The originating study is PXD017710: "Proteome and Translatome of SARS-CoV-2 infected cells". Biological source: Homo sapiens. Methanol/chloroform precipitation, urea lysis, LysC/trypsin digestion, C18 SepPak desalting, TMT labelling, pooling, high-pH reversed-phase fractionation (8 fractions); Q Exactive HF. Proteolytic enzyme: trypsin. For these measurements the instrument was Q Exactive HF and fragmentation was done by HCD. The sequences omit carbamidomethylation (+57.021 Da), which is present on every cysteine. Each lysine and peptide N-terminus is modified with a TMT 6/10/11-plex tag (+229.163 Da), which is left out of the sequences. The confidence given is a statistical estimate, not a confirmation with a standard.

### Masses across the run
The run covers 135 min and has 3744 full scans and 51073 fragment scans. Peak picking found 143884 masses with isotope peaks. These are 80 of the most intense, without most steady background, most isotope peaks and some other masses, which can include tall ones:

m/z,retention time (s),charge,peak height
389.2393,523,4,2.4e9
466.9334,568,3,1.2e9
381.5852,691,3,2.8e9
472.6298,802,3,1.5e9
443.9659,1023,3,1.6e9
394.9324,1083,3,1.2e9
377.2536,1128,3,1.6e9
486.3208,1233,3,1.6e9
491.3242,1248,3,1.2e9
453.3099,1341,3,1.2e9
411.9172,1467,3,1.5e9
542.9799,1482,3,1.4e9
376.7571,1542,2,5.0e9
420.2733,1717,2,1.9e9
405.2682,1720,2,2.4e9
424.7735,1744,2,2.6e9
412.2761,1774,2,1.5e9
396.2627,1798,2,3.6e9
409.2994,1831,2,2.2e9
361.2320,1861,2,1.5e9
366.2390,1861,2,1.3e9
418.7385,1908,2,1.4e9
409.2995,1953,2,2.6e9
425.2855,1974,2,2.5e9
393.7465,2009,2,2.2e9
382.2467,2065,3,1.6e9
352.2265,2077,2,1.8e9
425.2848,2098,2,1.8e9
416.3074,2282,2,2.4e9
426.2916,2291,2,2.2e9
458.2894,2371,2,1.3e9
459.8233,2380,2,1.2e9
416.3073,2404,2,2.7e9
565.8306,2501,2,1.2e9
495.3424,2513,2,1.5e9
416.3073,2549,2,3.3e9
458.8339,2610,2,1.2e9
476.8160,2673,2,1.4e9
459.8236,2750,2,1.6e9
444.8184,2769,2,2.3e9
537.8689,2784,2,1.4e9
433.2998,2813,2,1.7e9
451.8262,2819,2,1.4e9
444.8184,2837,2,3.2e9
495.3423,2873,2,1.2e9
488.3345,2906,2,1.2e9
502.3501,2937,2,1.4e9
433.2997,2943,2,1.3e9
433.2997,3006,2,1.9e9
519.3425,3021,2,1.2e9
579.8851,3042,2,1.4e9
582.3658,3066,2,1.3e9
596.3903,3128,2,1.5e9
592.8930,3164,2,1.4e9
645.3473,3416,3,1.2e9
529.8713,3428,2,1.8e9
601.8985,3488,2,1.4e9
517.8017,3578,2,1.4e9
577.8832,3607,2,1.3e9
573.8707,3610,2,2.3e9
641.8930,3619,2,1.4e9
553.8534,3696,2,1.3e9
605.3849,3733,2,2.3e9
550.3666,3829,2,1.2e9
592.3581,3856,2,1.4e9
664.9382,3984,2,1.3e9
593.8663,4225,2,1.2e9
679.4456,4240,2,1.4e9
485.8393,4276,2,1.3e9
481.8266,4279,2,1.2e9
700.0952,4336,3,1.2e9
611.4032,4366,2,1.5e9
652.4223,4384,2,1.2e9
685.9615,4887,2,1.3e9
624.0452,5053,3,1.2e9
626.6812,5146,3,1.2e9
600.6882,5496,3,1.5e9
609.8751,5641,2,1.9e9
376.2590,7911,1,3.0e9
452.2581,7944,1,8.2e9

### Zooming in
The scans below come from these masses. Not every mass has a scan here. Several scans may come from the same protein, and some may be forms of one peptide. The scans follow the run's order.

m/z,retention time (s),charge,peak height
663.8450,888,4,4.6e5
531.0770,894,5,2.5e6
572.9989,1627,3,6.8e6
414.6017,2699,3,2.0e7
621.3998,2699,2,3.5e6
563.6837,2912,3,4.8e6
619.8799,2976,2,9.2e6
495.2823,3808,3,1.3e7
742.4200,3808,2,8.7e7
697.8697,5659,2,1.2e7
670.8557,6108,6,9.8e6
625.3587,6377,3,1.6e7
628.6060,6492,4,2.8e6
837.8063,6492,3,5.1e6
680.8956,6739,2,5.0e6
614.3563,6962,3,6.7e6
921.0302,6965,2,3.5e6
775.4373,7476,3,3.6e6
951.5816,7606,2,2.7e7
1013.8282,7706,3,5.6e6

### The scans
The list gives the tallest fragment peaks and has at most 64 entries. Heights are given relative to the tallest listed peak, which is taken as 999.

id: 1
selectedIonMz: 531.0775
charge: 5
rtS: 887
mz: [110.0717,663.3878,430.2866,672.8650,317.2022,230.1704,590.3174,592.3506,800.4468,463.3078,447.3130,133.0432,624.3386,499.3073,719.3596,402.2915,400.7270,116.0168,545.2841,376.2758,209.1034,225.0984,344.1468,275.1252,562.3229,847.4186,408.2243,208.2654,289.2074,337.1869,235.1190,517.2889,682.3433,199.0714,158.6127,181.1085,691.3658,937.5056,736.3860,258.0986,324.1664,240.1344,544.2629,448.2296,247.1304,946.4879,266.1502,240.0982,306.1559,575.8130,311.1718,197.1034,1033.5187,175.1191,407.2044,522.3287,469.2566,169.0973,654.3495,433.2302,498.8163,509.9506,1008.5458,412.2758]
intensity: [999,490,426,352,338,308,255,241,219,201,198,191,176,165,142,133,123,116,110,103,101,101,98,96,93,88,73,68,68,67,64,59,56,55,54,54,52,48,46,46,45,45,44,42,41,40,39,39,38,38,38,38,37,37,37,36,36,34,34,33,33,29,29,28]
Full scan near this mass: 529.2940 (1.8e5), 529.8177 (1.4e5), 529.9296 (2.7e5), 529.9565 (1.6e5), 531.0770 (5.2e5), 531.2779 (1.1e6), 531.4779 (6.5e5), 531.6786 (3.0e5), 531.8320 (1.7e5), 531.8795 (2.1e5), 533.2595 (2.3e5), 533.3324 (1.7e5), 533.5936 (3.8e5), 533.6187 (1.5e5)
Candidate peptides: {"SLCEQVSHHPPAAAHHAESK": "99%"}
Protein: Oxysterol-binding protein 1 (OSBP, P22059)
Fragment ions: immonium H 110.07 | immonium C(cam) 133.04 | int. PA 169.10 | int. AH-CO 181.11 | int. SH-CO 197.10 | int. AH 209.10 | int. SH 225.10 | intact tag 230.17 | int. HP 235.12 | int. PAA 240.13 | int. HH-CO 247.13 | int. PPA 266.15 | int. HH 275.13 | a1 289.21 | int. VSH-H2O 306.16 | int. PAAA 311.17 | b1 317.20 | int. VSH 324.17 | int. PPAA 337.19 | y1 376.28 | y5 2+ 400.73 | a2 402.29 | int. PPAAA 408.22 | b2-H2O 412.28 | b2 430.29 | int. PAAAH 448.23 | y2 463.31 | y6 2+ 469.26 | int. PPAAAH 545.28 | a3 562.32 | y9 2+ 575.81 | b3 590.32 | y3 592.35 | y10 2+ 624.34 | y4 663.39 | y11 2+ 672.87 | a4 691.37 | b4 719.36 | y5 800.45 | b5 847.42 | y6 937.51 | b6 946.49 | y7 1008.55 | b7 1033.52

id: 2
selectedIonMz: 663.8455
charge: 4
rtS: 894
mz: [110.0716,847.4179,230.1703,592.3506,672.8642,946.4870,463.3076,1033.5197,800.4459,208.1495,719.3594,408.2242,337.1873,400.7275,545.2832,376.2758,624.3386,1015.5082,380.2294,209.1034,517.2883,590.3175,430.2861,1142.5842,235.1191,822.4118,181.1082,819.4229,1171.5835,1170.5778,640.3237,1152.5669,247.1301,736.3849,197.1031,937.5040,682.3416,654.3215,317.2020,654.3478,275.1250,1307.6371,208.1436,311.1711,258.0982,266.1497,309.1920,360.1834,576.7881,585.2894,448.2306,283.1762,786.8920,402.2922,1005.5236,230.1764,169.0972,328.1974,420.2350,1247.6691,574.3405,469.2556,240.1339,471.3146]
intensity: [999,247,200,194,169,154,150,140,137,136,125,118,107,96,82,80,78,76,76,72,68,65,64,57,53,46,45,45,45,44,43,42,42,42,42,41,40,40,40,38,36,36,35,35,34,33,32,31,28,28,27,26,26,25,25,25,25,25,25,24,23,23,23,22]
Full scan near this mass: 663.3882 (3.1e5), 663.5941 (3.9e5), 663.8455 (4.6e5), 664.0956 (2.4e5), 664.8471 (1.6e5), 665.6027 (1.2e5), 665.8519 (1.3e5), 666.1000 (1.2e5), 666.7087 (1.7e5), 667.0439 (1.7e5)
Candidate peptides: {"SLCEQVSHHPPAAAHHAESK via the M+1 peak": "99%"}
Protein: Oxysterol-binding protein 1 (OSBP, P22059)
Fragment ions: immonium H 110.07 | int. PA 169.10 | int. AH-CO 181.11 | int. AH 209.10 | intact tag 230.17 | int. HP 235.12 | int. PAA 240.13 | int. HH-CO 247.13 | int. PPA 266.15 | int. HH 275.13 | int. PAAA 311.17 | b1 317.20 | int. PPAA 337.19 | y1 376.28 | y5 2+ 400.73 | a2 402.29 | int. PPAAA 408.22 | b2 430.29 | int. PAAAH 448.23 | y2 463.31 | y6 2+ 469.26 | int. PPAAAH 545.28 | y3-H2O 574.34 | b8-H2O 2+ 576.79 | int. PAAAHH 585.29 | b3 590.32 | y3 592.35 | y10 2+ 624.34 | b9 2+ 654.32 | y11 2+ 672.86 | b4 719.36 | b12 2+ 786.89 | y5 800.45 | a5 819.42 | b13 2+ 822.41 | b5 847.42 | y6 937.50 | b6 946.49 | a7 1005.52 | b7-H2O 1015.51 | b7 1033.52 | a8 1142.58 | b8-H2O 1152.57 | b8 1170.58 | b8 isotope 1171.58 | y10 1247.67 | b9 1307.64

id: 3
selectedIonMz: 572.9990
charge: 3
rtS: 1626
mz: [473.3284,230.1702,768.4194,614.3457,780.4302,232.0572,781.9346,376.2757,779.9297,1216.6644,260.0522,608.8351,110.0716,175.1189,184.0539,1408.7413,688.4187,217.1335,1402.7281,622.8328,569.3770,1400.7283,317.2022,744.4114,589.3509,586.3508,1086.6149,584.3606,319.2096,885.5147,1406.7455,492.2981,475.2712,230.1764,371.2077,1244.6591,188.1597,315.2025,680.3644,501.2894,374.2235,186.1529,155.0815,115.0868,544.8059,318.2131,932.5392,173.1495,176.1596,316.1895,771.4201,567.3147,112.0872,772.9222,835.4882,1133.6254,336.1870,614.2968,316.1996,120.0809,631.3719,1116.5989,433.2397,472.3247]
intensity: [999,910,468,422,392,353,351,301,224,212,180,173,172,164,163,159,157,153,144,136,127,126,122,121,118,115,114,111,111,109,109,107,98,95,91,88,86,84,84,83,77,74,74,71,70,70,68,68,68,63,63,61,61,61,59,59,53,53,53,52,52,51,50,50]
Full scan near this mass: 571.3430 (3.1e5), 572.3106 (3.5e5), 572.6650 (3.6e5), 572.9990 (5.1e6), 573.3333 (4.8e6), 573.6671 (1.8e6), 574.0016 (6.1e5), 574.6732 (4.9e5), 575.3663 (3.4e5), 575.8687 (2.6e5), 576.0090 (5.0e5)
Candidate peptides: {"SGTRPGPFSQPK": "99%"}
Protein: MICAL-like protein 1 (MICALL1, Q8N3F8)
Fragment ions: immonium R-NH3 112.09 | immonium F 120.08 | intact tag 230.17 | b4 2+ 316.19 | b1 317.20 | b2 374.22 | y1 376.28 | b7-NH3 2+ 433.24 | y2 473.33 | b3 475.27 | y3-NH3 584.36 | int. PGPFSQ 614.30 | b4-NH3 614.35 | b10 2+ 622.83 | b4 631.37 | y4 688.42 | b6-NH3 768.42 | y5 835.49 | y6 932.54 | y8 1086.61 | b9 1116.60 | a10 1216.66 | b10 1244.66

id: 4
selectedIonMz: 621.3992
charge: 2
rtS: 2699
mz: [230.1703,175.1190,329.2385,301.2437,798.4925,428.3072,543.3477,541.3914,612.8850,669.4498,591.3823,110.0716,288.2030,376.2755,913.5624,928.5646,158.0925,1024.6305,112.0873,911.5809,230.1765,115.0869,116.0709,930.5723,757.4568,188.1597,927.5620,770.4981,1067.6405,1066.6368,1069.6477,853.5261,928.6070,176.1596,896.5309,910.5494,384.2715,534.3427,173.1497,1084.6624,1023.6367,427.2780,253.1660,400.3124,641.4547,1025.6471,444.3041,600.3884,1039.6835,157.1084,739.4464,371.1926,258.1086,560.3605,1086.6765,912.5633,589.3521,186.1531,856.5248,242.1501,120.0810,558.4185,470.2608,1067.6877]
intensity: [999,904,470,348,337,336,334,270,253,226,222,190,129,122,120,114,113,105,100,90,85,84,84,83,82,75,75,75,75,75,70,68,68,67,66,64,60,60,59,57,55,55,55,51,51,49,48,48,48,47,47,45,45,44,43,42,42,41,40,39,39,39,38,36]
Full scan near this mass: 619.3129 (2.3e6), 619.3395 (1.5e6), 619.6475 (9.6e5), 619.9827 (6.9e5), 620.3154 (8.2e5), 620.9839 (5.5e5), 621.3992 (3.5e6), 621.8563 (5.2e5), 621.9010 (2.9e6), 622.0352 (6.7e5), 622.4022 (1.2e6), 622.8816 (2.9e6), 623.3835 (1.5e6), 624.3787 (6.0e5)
Candidate peptides: {"VVLQELRR": "99%"}
Protein: Ubiquitin-conjugating enzyme E2 variant 1 (UBE2V1, Q13404) (or a close relative)
Fragment ions: immonium R-NH3 112.09 | y1-H2O 157.11 | y1-NH3 158.09 | y1 175.12 | intact tag 230.17 | int. LQ 242.15 | int. QE 258.11 | a1 301.24 | b1 329.24 | int. LQE 371.19 | a2 400.31 | y3-NH3 427.28 | b2 428.31 | y3 444.30 | int. VLQE 470.26 | b7 2+ 534.34 | b3 541.39 | parent-NH3 2+ 612.89 | a4 641.45 | b4 669.45 | a5 770.50 | b5 798.49 | y7-NH3 896.53 | b6 911.58 | y7 913.56 | a7 1039.68 | b7 1067.69

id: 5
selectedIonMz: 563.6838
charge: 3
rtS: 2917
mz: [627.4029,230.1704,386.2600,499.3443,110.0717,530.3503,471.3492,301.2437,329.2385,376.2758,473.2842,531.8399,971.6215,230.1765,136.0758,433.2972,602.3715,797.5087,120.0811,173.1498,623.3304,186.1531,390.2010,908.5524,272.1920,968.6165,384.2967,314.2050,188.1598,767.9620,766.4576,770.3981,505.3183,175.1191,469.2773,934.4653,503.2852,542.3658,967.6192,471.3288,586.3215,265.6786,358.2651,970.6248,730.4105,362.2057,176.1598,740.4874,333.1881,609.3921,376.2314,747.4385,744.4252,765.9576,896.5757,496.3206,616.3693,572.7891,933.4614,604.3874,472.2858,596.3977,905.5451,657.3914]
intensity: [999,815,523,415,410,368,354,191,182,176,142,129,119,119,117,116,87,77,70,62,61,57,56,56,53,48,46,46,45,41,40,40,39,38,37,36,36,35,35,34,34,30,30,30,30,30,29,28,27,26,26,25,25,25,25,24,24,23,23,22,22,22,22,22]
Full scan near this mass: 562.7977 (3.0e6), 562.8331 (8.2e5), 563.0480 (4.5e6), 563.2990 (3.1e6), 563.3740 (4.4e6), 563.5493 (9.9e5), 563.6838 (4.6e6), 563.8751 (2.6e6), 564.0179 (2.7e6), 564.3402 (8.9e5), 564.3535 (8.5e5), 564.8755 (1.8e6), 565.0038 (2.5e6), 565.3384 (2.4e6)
Candidate peptides: {"CLLNKPEK": "90%"}
Protein: MICAL-like protein 1 (MICALL1, Q8N3F8)
Fragment ions: intact tag 230.17 | y1-H2O 358.27 | a1 362.21 | y1 376.28 | b1 390.20 | b2 503.29 | y2 505.32 | y3 602.37 | b3 616.37 | b7 2+ 657.39 | b4 730.41
Likely co-fragmented peptide: VGLPPGK (2+, m/z 563.37): b2 386.26 | y2 433.30 | b3 499.34 | y3 530.35 | b4 596.40 | y4 627.40 | y5 740.49 | y6 797.51

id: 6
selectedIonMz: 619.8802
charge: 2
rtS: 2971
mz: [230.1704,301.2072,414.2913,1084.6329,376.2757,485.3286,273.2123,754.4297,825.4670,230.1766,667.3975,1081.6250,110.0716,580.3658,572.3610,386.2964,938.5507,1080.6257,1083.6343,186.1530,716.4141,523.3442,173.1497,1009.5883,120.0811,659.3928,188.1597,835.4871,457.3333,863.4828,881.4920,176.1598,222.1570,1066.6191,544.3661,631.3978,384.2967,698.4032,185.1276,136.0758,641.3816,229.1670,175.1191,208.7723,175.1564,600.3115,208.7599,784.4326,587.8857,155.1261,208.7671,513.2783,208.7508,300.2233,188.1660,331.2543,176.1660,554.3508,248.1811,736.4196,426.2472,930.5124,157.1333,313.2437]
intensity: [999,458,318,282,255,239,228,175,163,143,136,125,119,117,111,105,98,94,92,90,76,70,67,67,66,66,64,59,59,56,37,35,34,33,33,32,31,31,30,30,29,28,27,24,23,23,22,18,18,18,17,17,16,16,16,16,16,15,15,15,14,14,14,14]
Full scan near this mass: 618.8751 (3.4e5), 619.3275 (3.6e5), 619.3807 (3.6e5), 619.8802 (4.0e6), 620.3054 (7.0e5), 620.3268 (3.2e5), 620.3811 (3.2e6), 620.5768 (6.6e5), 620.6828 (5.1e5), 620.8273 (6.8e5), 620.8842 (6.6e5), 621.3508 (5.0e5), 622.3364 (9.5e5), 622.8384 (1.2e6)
Candidate peptides: {"ALASSGFK": "99%"}
Protein: Interferon regulatory factor 2-binding protein 1 (IRF2BP1, Q8IU81)
Fragment ions: immonium F 120.08 | int. LA-CO 157.13 | int. LA 185.13 | intact tag 230.17 | a1 273.21 | b1 301.21 | y1 376.28 | a2 386.30 | b2 414.29 | a3 457.33 | b3 485.33 | y2 523.34 | a4 544.37 | b4-H2O 554.35 | b4 572.36 | y3 580.37 | a5 631.40 | b5-H2O 641.38 | b5 659.39 | y4 667.40 | b6-H2O 698.40 | b6 716.41 | y5-H2O 736.42 | y5 754.43 | y6 825.47 | a7 835.49 | b7 863.48 | y7 938.55

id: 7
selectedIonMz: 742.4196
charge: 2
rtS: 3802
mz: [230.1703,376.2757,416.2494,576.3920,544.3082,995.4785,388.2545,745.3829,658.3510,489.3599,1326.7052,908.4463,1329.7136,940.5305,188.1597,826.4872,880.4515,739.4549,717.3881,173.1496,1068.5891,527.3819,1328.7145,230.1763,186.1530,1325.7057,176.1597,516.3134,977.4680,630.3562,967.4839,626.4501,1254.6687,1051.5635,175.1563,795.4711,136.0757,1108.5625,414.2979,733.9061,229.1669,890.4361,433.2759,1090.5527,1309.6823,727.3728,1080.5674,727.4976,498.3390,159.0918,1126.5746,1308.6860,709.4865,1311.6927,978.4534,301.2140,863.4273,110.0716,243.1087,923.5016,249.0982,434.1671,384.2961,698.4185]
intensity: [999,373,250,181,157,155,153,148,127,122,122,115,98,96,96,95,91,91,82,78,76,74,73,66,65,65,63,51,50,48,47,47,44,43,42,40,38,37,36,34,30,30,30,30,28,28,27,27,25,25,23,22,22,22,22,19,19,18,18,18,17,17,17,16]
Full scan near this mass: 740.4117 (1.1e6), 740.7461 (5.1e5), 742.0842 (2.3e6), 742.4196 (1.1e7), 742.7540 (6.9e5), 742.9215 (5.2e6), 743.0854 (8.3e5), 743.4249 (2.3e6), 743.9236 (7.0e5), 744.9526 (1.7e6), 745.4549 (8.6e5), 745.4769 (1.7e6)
Candidate peptides: {"WQNSYSIK": "99%"}
Protein: Ubiquitin-conjugating enzyme E2 variant 1 (UBE2V1, Q13404) (or a close relative)
Fragment ions: immonium Y 136.08 | immonium W 159.09 | intact tag 230.17 | int. QN 243.11 | y1 376.28 | a1 388.25 | b1 416.25 | y2 489.36 | a2 516.31 | b2 544.31 | y3 576.39 | a3 630.36 | b3 658.35 | a4 717.39 | b4-H2O 727.37 | parent-NH3 2+ 733.91 | y4 739.45 | b4 745.38 | y5 826.49 | a5 880.45 | b5-H2O 890.44 | b5 908.45 | y6-NH3 923.50 | y6 940.53 | a6 967.48 | b6-H2O 977.47 | b6-NH3 978.45 | b6 995.48 | y7-NH3 1051.56 | y7 1068.59 | a7 1080.57 | b7-H2O 1090.55 | b7 1108.56

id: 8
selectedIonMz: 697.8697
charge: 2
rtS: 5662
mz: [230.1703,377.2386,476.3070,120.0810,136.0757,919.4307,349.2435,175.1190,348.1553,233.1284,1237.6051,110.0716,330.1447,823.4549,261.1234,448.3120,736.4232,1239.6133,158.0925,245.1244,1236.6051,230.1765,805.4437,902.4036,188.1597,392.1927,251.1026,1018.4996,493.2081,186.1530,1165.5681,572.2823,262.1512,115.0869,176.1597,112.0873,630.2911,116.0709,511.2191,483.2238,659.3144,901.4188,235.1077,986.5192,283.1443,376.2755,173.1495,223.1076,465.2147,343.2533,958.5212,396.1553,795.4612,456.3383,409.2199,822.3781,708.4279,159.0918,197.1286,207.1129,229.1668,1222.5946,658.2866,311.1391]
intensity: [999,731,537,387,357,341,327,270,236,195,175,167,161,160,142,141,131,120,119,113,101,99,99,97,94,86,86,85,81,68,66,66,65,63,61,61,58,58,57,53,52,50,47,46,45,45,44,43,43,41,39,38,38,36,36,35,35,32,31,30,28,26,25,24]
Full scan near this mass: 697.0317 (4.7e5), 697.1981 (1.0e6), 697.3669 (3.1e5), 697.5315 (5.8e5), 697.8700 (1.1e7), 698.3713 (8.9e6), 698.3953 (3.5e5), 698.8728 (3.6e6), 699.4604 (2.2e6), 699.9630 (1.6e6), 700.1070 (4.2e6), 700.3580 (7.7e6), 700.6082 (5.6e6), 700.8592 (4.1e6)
Candidate peptides: {"FVPYSYFSR": "99%"}
Protein: Oxysterol-binding protein 1 (OSBP, P22059)
Fragment ions: immonium R-NH3 112.09 | immonium F 120.08 | immonium Y 136.08 | y1-NH3 158.09 | y1 175.12 | int. VP 197.13 | int. FS-CO 207.11 | int. YS-CO 223.11 | intact tag 230.17 | int. PY-CO 233.13 | int. FS 235.11 | y2-NH3 245.12 | int. YS 251.10 | int. PY 261.12 | y2 262.15 | int. YF-CO 283.14 | int. YF 311.14 | int. PYS-H2O 330.14 | int. PYS 348.16 | a1 349.24 | b1 377.24 | y3-NH3 392.19 | y3 409.22 | a2 448.31 | b2 476.31 | int. PYSY 511.22 | y4 572.28 | int. PYSYF 658.29 | y5 659.31 | a4 708.43 | b4 736.42 | a5 795.46 | b5-H2O 805.44 | y6 822.38 | b5 823.45 | y7-H2O 901.42 | y7-NH3 902.40 | y7 919.43 | a6 958.52 | b6 986.52 | y8 1018.50

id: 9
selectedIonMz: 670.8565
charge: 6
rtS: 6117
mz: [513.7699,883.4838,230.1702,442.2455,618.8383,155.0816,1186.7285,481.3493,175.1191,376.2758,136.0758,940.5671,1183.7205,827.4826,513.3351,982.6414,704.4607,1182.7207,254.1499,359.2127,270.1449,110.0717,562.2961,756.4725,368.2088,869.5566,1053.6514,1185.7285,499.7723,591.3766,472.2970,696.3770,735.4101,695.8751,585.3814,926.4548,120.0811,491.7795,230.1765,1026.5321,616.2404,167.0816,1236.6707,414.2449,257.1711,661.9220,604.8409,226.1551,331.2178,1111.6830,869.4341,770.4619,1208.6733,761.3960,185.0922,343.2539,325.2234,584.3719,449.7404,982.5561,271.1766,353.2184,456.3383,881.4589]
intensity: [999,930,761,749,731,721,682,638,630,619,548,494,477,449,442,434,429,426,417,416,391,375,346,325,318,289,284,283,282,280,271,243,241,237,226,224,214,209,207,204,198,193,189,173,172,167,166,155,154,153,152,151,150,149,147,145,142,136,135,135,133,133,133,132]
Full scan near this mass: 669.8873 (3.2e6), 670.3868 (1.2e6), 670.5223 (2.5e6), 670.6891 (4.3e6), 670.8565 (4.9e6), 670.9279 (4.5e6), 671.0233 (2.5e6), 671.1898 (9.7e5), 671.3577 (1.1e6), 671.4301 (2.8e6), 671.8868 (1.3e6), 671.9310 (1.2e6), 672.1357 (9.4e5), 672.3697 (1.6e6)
Candidate peptides: {"RPHDYQPLPGMSENPSVYVPGVVSTVVPDSAHK via the M+2 peak": "90%"}
Protein: Splicing factor U2AF 65 kDa subunit (U2AF2, P26368)
Fragment ions: immonium H 110.07 | immonium Y 136.08 | intact tag 230.17 | int. VPG 254.15 | y2 2+ 257.17 | int. VPGV 353.22 | b4 2+ 368.21 | y1 376.28 | y6 2+ 442.25 | b5 2+ 449.74 | y7 2+ 491.78 | y2 513.34 | b6 2+ 513.77 | b7 2+ 562.30 | y3 584.37 | int. PGMSEN 616.24 | b8 2+ 618.84 | b10 2+ 695.88 | b10 2+ isotope 696.38 | b4 735.41 | b11 2+ 761.40 | b13 2+ 869.43 | y6 883.48 | b14 2+ 926.45 | y7 982.56 | b6 1026.53 | a8 1208.67 | b8 1236.67

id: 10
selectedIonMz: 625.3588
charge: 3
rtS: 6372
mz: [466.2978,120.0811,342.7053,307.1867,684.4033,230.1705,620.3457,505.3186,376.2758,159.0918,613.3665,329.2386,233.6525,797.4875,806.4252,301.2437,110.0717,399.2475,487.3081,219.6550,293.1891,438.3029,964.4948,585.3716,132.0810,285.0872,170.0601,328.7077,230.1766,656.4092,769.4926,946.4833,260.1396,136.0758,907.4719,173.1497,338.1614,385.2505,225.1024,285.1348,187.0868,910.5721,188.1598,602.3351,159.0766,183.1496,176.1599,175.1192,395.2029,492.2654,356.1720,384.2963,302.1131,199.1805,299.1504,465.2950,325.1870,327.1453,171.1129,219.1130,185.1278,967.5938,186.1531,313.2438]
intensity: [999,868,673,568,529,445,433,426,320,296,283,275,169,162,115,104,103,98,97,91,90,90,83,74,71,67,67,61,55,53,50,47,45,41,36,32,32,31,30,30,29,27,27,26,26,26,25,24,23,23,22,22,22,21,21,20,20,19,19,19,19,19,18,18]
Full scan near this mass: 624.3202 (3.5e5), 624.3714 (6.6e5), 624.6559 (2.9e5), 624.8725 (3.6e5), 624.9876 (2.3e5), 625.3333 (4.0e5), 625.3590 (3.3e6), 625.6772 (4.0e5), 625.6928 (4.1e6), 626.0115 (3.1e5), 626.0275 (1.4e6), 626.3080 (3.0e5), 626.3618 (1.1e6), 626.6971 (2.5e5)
Candidate peptides: {"VHFALLGTWDEK": "99%"}
Protein: Oxysterol-binding protein 1 (OSBP, P22059)
Fragment ions: immonium H 110.07 | immonium F 120.08 | int. GT 159.08 | immonium W 159.09 | int. LG 171.11 | int. AL 185.13 | int. FA 219.11 | intact tag 230.17 | b2 2+ 233.65 | int. HF 285.13 | a1 301.24 | int. WD 302.11 | b3 2+ 307.19 | b1 329.24 | b4 2+ 342.71 | int. HFA 356.17 | y1 376.28 | y4-NH3 2+ 395.20 | b5 2+ 399.25 | a2 438.30 | b2 466.30 | y2-H2O 487.31 | y2 505.32 | a3 585.37 | y3-H2O 602.34 | b3 613.37 | y3 620.35 | a4 656.41 | b4 684.40 | a5 769.49 | b5 797.49 | y4 806.43 | y5 907.47 | b6 910.57 | y6-H2O 946.48 | y6 964.49 | b7 967.59

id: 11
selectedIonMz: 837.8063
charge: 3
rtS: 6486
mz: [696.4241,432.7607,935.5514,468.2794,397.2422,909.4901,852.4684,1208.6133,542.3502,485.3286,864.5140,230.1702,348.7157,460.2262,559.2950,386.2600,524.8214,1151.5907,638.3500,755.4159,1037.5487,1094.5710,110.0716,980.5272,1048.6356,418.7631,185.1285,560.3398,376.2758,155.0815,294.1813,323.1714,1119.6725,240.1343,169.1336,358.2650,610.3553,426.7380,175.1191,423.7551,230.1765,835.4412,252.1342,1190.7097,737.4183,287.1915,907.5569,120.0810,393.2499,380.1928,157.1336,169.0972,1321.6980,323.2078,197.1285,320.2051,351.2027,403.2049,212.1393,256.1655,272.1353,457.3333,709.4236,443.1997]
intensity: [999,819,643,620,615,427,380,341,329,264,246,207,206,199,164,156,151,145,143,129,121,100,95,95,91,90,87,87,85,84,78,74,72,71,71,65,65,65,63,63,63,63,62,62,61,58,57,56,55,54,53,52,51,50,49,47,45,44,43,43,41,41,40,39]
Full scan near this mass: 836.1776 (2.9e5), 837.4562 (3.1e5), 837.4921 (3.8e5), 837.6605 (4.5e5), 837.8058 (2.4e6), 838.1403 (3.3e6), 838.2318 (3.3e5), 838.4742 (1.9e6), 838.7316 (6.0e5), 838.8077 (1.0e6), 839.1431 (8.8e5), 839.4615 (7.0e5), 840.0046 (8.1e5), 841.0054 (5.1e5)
Candidate peptides: {"GVVGPGPAAIAALGGGGAGPPVVGGGGGR": "99%"}
Protein: Oxysterol-binding protein 1 (OSBP, P22059)
Fragment ions: int. GP 155.08 | int. AI-CO 157.13 | int. PA 169.10 | int. PV-CO 169.13 | y1 175.12 | int. AI 185.13 | int. PV 197.13 | intact tag 230.17 | int. PAA 240.13 | int. PGP 252.13 | int. VVG 256.17 | y3-NH3 272.14 | b1 287.19 | int. PPV 294.18 | int. PGPA 323.17 | int. GPPV 351.20 | a2 358.27 | b2 386.26 | int. PPVV 393.25 | y5 403.20 | y10 2+ 426.74 | y6-NH3 443.20 | a3 457.33 | y6 460.23 | b3 485.33 | b4 542.35 | y7 559.30 | b6 696.42 | y9 755.42 | y10-NH3 835.44 | y10 852.47 | b8 864.51 | a9 907.56 | y11 909.49 | b9 935.55 | y12 980.53 | y13 1037.55 | b10 1048.64 | y14 1094.57 | b11 1119.67 | y15 1151.59 | b12 1190.71 | y16 1208.61 | y17 1321.70

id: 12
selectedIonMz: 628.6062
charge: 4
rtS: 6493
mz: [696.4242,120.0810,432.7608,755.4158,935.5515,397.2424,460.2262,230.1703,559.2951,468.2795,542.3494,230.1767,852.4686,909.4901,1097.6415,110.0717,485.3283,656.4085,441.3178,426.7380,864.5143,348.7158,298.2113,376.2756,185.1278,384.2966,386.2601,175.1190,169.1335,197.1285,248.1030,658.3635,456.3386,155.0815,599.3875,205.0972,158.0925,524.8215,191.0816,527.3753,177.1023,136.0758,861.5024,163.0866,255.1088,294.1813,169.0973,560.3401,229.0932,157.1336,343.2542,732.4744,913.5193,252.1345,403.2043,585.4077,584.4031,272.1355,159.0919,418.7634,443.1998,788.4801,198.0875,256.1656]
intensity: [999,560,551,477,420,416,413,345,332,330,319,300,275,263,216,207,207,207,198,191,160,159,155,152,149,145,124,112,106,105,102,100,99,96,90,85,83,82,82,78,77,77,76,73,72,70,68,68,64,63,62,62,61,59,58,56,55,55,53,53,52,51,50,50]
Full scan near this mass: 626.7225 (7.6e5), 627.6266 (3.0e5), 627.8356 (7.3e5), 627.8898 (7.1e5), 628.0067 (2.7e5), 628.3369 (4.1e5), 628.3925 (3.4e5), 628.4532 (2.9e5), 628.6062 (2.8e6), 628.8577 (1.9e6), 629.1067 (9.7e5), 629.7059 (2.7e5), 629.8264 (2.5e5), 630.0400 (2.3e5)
The same neutral mass as scan 11, at another charge and at about the same time. Shared peaks include scan 11's y1, y5, y6, y7, y9, y10, y10 2+ and y11.
Candidate peptides: {"GVVGPGPAAIAALGGGGAGPPVVGGGGGR": "99%"}
Protein: Oxysterol-binding protein 1 (OSBP, P22059)
Fragment ions: int. GP 155.08 | int. AI-CO 157.13 | y1-NH3 158.09 | int. PA 169.10 | int. PV-CO 169.13 | y1 175.12 | int. AI 185.13 | int. PV 197.13 | int. GGGG 229.09 | intact tag 230.17 | int. PGP 252.13 | int. VVG 256.17 | y3-NH3 272.14 | int. PPV 294.18 | b2 386.26 | y5 403.20 | y10 2+ 426.74 | y6-NH3 443.20 | y6 460.23 | b3 485.33 | b4 542.35 | y7 559.30 | y8 658.36 | b6 696.42 | y9 755.42 | y10 852.47 | b8 864.51 | y11 909.49 | b9 935.55

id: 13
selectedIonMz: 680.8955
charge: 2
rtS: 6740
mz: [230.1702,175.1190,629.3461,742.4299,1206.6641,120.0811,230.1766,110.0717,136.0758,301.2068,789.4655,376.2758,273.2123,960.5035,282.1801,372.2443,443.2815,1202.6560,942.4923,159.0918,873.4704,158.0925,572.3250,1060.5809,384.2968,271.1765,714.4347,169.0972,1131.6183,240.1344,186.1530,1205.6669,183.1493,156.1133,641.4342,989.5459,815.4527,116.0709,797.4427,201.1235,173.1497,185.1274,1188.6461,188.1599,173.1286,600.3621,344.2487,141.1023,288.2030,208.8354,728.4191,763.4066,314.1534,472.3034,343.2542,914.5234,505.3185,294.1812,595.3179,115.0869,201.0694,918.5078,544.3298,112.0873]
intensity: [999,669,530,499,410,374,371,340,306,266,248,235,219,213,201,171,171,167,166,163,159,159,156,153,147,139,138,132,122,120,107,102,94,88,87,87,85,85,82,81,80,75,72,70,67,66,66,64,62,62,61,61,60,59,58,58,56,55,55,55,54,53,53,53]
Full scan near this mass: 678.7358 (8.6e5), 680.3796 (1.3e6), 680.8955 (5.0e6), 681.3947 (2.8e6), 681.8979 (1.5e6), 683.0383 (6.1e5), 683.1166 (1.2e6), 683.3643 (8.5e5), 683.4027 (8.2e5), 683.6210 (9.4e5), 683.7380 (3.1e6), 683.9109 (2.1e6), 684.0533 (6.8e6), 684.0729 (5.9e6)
Candidate peptides: {"AAAEGLMSLLR": "99%"}
Protein: Cell division cycle protein 27 homolog (CDC27, P30260)
Fragment ions: immonium R-NH3 112.09 | y1-NH3 158.09 | int. SL-CO 173.13 | y1 175.12 | int. SL 201.12 | intact tag 230.17 | y2-NH3 271.18 | a1 273.21 | y2 288.20 | b1 301.21 | a2 344.25 | b2 372.24 | b3 443.28 | a4 544.33 | b4 572.33 | b5 629.35 | y6-H2O 714.43 | b6 742.43 | y7 789.47 | b7 873.47 | y8 918.51 | b8-H2O 942.49 | b8 960.50 | y9 989.55 | y10 1060.58

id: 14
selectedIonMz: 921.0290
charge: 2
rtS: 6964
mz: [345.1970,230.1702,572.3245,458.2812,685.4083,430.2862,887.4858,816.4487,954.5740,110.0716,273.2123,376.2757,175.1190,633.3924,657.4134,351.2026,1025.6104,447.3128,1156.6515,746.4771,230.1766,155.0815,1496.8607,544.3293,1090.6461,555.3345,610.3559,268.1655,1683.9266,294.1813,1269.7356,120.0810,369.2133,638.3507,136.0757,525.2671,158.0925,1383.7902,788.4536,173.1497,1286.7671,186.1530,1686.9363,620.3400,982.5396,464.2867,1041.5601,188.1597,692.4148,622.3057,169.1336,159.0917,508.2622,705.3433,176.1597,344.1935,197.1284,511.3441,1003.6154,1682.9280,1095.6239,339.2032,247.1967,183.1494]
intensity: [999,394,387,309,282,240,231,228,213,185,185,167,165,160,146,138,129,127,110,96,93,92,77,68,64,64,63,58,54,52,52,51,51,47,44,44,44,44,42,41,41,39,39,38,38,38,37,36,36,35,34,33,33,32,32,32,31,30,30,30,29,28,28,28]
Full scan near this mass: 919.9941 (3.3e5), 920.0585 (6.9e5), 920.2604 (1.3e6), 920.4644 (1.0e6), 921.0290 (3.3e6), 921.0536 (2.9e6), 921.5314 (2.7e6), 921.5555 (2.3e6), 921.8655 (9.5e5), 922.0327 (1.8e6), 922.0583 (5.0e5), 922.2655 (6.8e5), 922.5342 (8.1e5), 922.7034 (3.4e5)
Candidate peptides: {"DLNLMAPGLTIQAVR": "99%"}
Protein: Erlin-1 (ERLIN1, O75477)
Fragment ions: int. PG 155.08 | y1-NH3 158.09 | y1 175.12 | intact tag 230.17 | int. PGL 268.17 | int. APGL 339.20 | b1 345.20 | int. PGLT 369.21 | a2 430.29 | b2 458.28 | a3 544.33 | b3 572.32 | int. PGLTIQ 610.36 | a4 657.41 | b4 685.41 | a5 788.45 | b5 816.45 | b6 887.49 | y9 954.57 | y10 1025.61 | b8 1041.56 | y11 1156.65 | y12 1269.74 | y13 1383.79
Likely co-fragmented peptide: DLPPVSGSIIWAK (2+, m/z 921.05): y1 376.28 | y2 447.31 | b3 555.33 | y3 633.39 | y4 746.48 | b8 982.54 | y7 1003.62 | y8 1090.65 | b9 1095.62 | y10 1286.77

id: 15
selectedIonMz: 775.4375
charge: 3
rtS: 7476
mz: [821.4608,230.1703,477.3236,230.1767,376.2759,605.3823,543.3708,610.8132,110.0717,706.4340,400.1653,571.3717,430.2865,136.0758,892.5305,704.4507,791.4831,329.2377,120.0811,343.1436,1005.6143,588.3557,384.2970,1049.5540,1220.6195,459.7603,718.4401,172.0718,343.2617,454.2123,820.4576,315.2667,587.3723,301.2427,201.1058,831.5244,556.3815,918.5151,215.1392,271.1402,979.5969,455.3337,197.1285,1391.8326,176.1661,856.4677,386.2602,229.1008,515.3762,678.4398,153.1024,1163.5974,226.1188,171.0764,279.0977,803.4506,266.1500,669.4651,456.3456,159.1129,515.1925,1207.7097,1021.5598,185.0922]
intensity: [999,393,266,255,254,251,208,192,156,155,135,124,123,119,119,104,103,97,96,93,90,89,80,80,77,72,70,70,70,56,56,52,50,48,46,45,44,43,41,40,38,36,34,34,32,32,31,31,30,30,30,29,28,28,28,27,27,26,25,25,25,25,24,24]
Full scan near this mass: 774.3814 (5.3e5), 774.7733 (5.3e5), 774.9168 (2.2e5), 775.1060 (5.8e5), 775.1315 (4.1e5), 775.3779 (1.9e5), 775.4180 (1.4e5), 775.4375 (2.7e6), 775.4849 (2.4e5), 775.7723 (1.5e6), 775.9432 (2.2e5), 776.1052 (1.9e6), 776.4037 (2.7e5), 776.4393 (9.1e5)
Candidate peptides: {"VTLYDPMNGVLTSVQTK": "99%"}
Protein: Isoform 4 of E3 ubiquitin-protein ligase NEDD4 (NEDD4, P46934-4)
Fragment ions: immonium Y 136.08 | int. NG 172.07 | int. TL-H2O 197.13 | int. PM-CO 201.11 | int. TL 215.14 | int. PM 229.10 | intact tag 230.17 | int. NGV 271.14 | int. YD 279.10 | a1 301.24 | b1 329.24 | int. PMN 343.14 | y1 376.28 | int. PMNG 400.17 | b2 430.29 | y2 477.32 | a3 515.38 | b3 543.37 | y3-H2O 587.37 | y3-NH3 588.36 | y3 605.38 | a4 678.44 | y4 704.45 | b4 706.43 | y5 791.48 | b5-H2O 803.45 | b5 821.46 | y6 892.53 | b6 918.52 | y7 1005.61 | a7 1021.56 | b7 1049.55 | b8 1163.60 | b9 1220.62

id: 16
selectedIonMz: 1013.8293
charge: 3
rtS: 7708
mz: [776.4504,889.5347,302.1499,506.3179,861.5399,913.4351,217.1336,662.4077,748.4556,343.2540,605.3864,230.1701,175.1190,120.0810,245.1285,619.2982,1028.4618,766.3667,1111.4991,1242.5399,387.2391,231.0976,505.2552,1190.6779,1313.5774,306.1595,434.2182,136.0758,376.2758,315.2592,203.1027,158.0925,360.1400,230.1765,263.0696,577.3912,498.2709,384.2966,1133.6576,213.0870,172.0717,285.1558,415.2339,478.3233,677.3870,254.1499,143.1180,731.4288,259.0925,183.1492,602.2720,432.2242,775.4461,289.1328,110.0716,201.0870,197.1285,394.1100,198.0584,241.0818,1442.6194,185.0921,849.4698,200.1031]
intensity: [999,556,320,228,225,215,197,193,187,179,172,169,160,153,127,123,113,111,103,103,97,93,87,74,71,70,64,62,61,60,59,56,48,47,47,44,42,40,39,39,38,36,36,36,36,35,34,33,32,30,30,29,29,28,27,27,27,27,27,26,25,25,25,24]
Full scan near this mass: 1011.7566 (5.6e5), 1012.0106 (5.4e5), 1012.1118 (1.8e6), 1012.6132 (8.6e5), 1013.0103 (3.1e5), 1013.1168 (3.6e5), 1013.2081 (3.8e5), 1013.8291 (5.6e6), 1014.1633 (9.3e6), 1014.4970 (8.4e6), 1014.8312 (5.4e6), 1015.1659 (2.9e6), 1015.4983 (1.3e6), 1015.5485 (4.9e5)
Candidate peptides: {"LYVGNIPFGITEEAM(+15.99)MDFFNAQMR": "60%", "LYVGNIPFGITEEAMM(+15.99)DFFNAQMR": "40%"}
Localization is not certain.
Protein: Splicing factor U2AF 65 kDa subunit (U2AF2, P26368)
Fragment ions (first sequence): immonium F 120.08 | immonium Y 136.08 | y1-NH3 158.09 | int. GN 172.07 | y1 175.12 | int. AQ 200.10 | int. EA 201.09 | int. TE-CO 203.10 | int. TE-H2O 213.09 | int. PF-CO 217.13 | intact tag 230.17 | int. TE 231.10 | int. EE-H2O 241.08 | int. PF 245.13 | int. EE 259.09 | int. GNI 285.16 | y2-NH3 289.13 | int. PFG 302.15 | y2 306.16 | a1 315.26 | b1 343.25 | int. TEE 360.14 | int. M(+15.99)MD 394.11 | int. IPFG 415.23 | y3 434.22 | a2 478.32 | y4 505.26 | b2 506.32 | a3 577.39 | y5-NH3 602.27 | b3 605.39 | y5 619.30 | b4 662.41 | a5 748.46 | y6 766.37 | b5 776.45 | a6 861.54 | b6 889.53 | y7 913.44 | y8 1028.46 | b8 1133.66 | b9 1190.68 | y10-CH4SO 1242.54 | y11-CH4SO 1313.58 | y12-CH4SO 1442.62

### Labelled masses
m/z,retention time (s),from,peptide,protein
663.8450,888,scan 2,SLCEQVSHHPPAAAHHAESK via the M+1 peak,OSBP
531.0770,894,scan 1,SLCEQVSHHPPAAAHHAESK,OSBP
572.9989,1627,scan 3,SGTRPGPFSQPK,MICALL1
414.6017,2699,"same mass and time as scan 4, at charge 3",VVLQELRR,UBE2V1 (or a close relative)
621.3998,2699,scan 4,VVLQELRR,UBE2V1 (or a close relative)
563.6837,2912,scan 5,CLLNKPEK,MICALL1
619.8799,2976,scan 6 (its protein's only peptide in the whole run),ALASSGFK,IRF2BP1 (rests on one peptide)
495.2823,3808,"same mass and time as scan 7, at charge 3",WQNSYSIK,UBE2V1 (or a close relative)
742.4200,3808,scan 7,WQNSYSIK,UBE2V1 (or a close relative)
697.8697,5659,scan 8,FVPYSYFSR,OSBP
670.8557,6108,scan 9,RPHDYQPLPGMSENPSVYVPGVVSTVVPDSAHK via the M+2 peak,U2AF2
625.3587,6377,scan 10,VHFALLGTWDEK,OSBP
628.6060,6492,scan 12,GVVGPGPAAIAALGGGGAGPPVVGGGGGR,OSBP
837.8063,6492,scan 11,GVVGPGPAAIAALGGGGAGPPVVGGGGGR,OSBP
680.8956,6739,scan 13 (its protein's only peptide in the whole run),AAAEGLMSLLR,CDC27 (rests on one peptide)
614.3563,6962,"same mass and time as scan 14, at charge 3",DLNLMAPGLTIQAVR,ERLIN1
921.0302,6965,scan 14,DLNLMAPGLTIQAVR,ERLIN1
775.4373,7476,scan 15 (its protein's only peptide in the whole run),VTLYDPMNGVLTSVQTK,NEDD4 (rests on one peptide)
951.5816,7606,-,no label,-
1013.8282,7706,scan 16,LYVGNIPFGITEEAM(+15.99)MDFFNAQMR (site uncertain),U2AF2

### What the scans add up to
- Scans 1, 2, 8, 10, 11 and 12: 4 peptides of Oxysterol-binding protein 1 (OSBP, P22059). These scans cover residues 8-36, 515-534, 613-621 and 638-649 of its 807 residues.
- Scans 3 and 5: 2 peptides of MICAL-like protein 1 (MICALL1, Q8N3F8). These scans cover residues 227-238 and 764-771 of its 863 residues.
- Scans 4 and 7: 2 peptides of Ubiquitin-conjugating enzyme E2 variant 1 (UBE2V1, Q13404). These scans cover residues 111-126 of its 147 residues. Each could also come from a close relative.
- Scans 9 and 16: 2 peptides of Splicing factor U2AF 65 kDa subunit (U2AF2, P26368). These scans cover residues 151-174 and 228-260 of its 475 residues.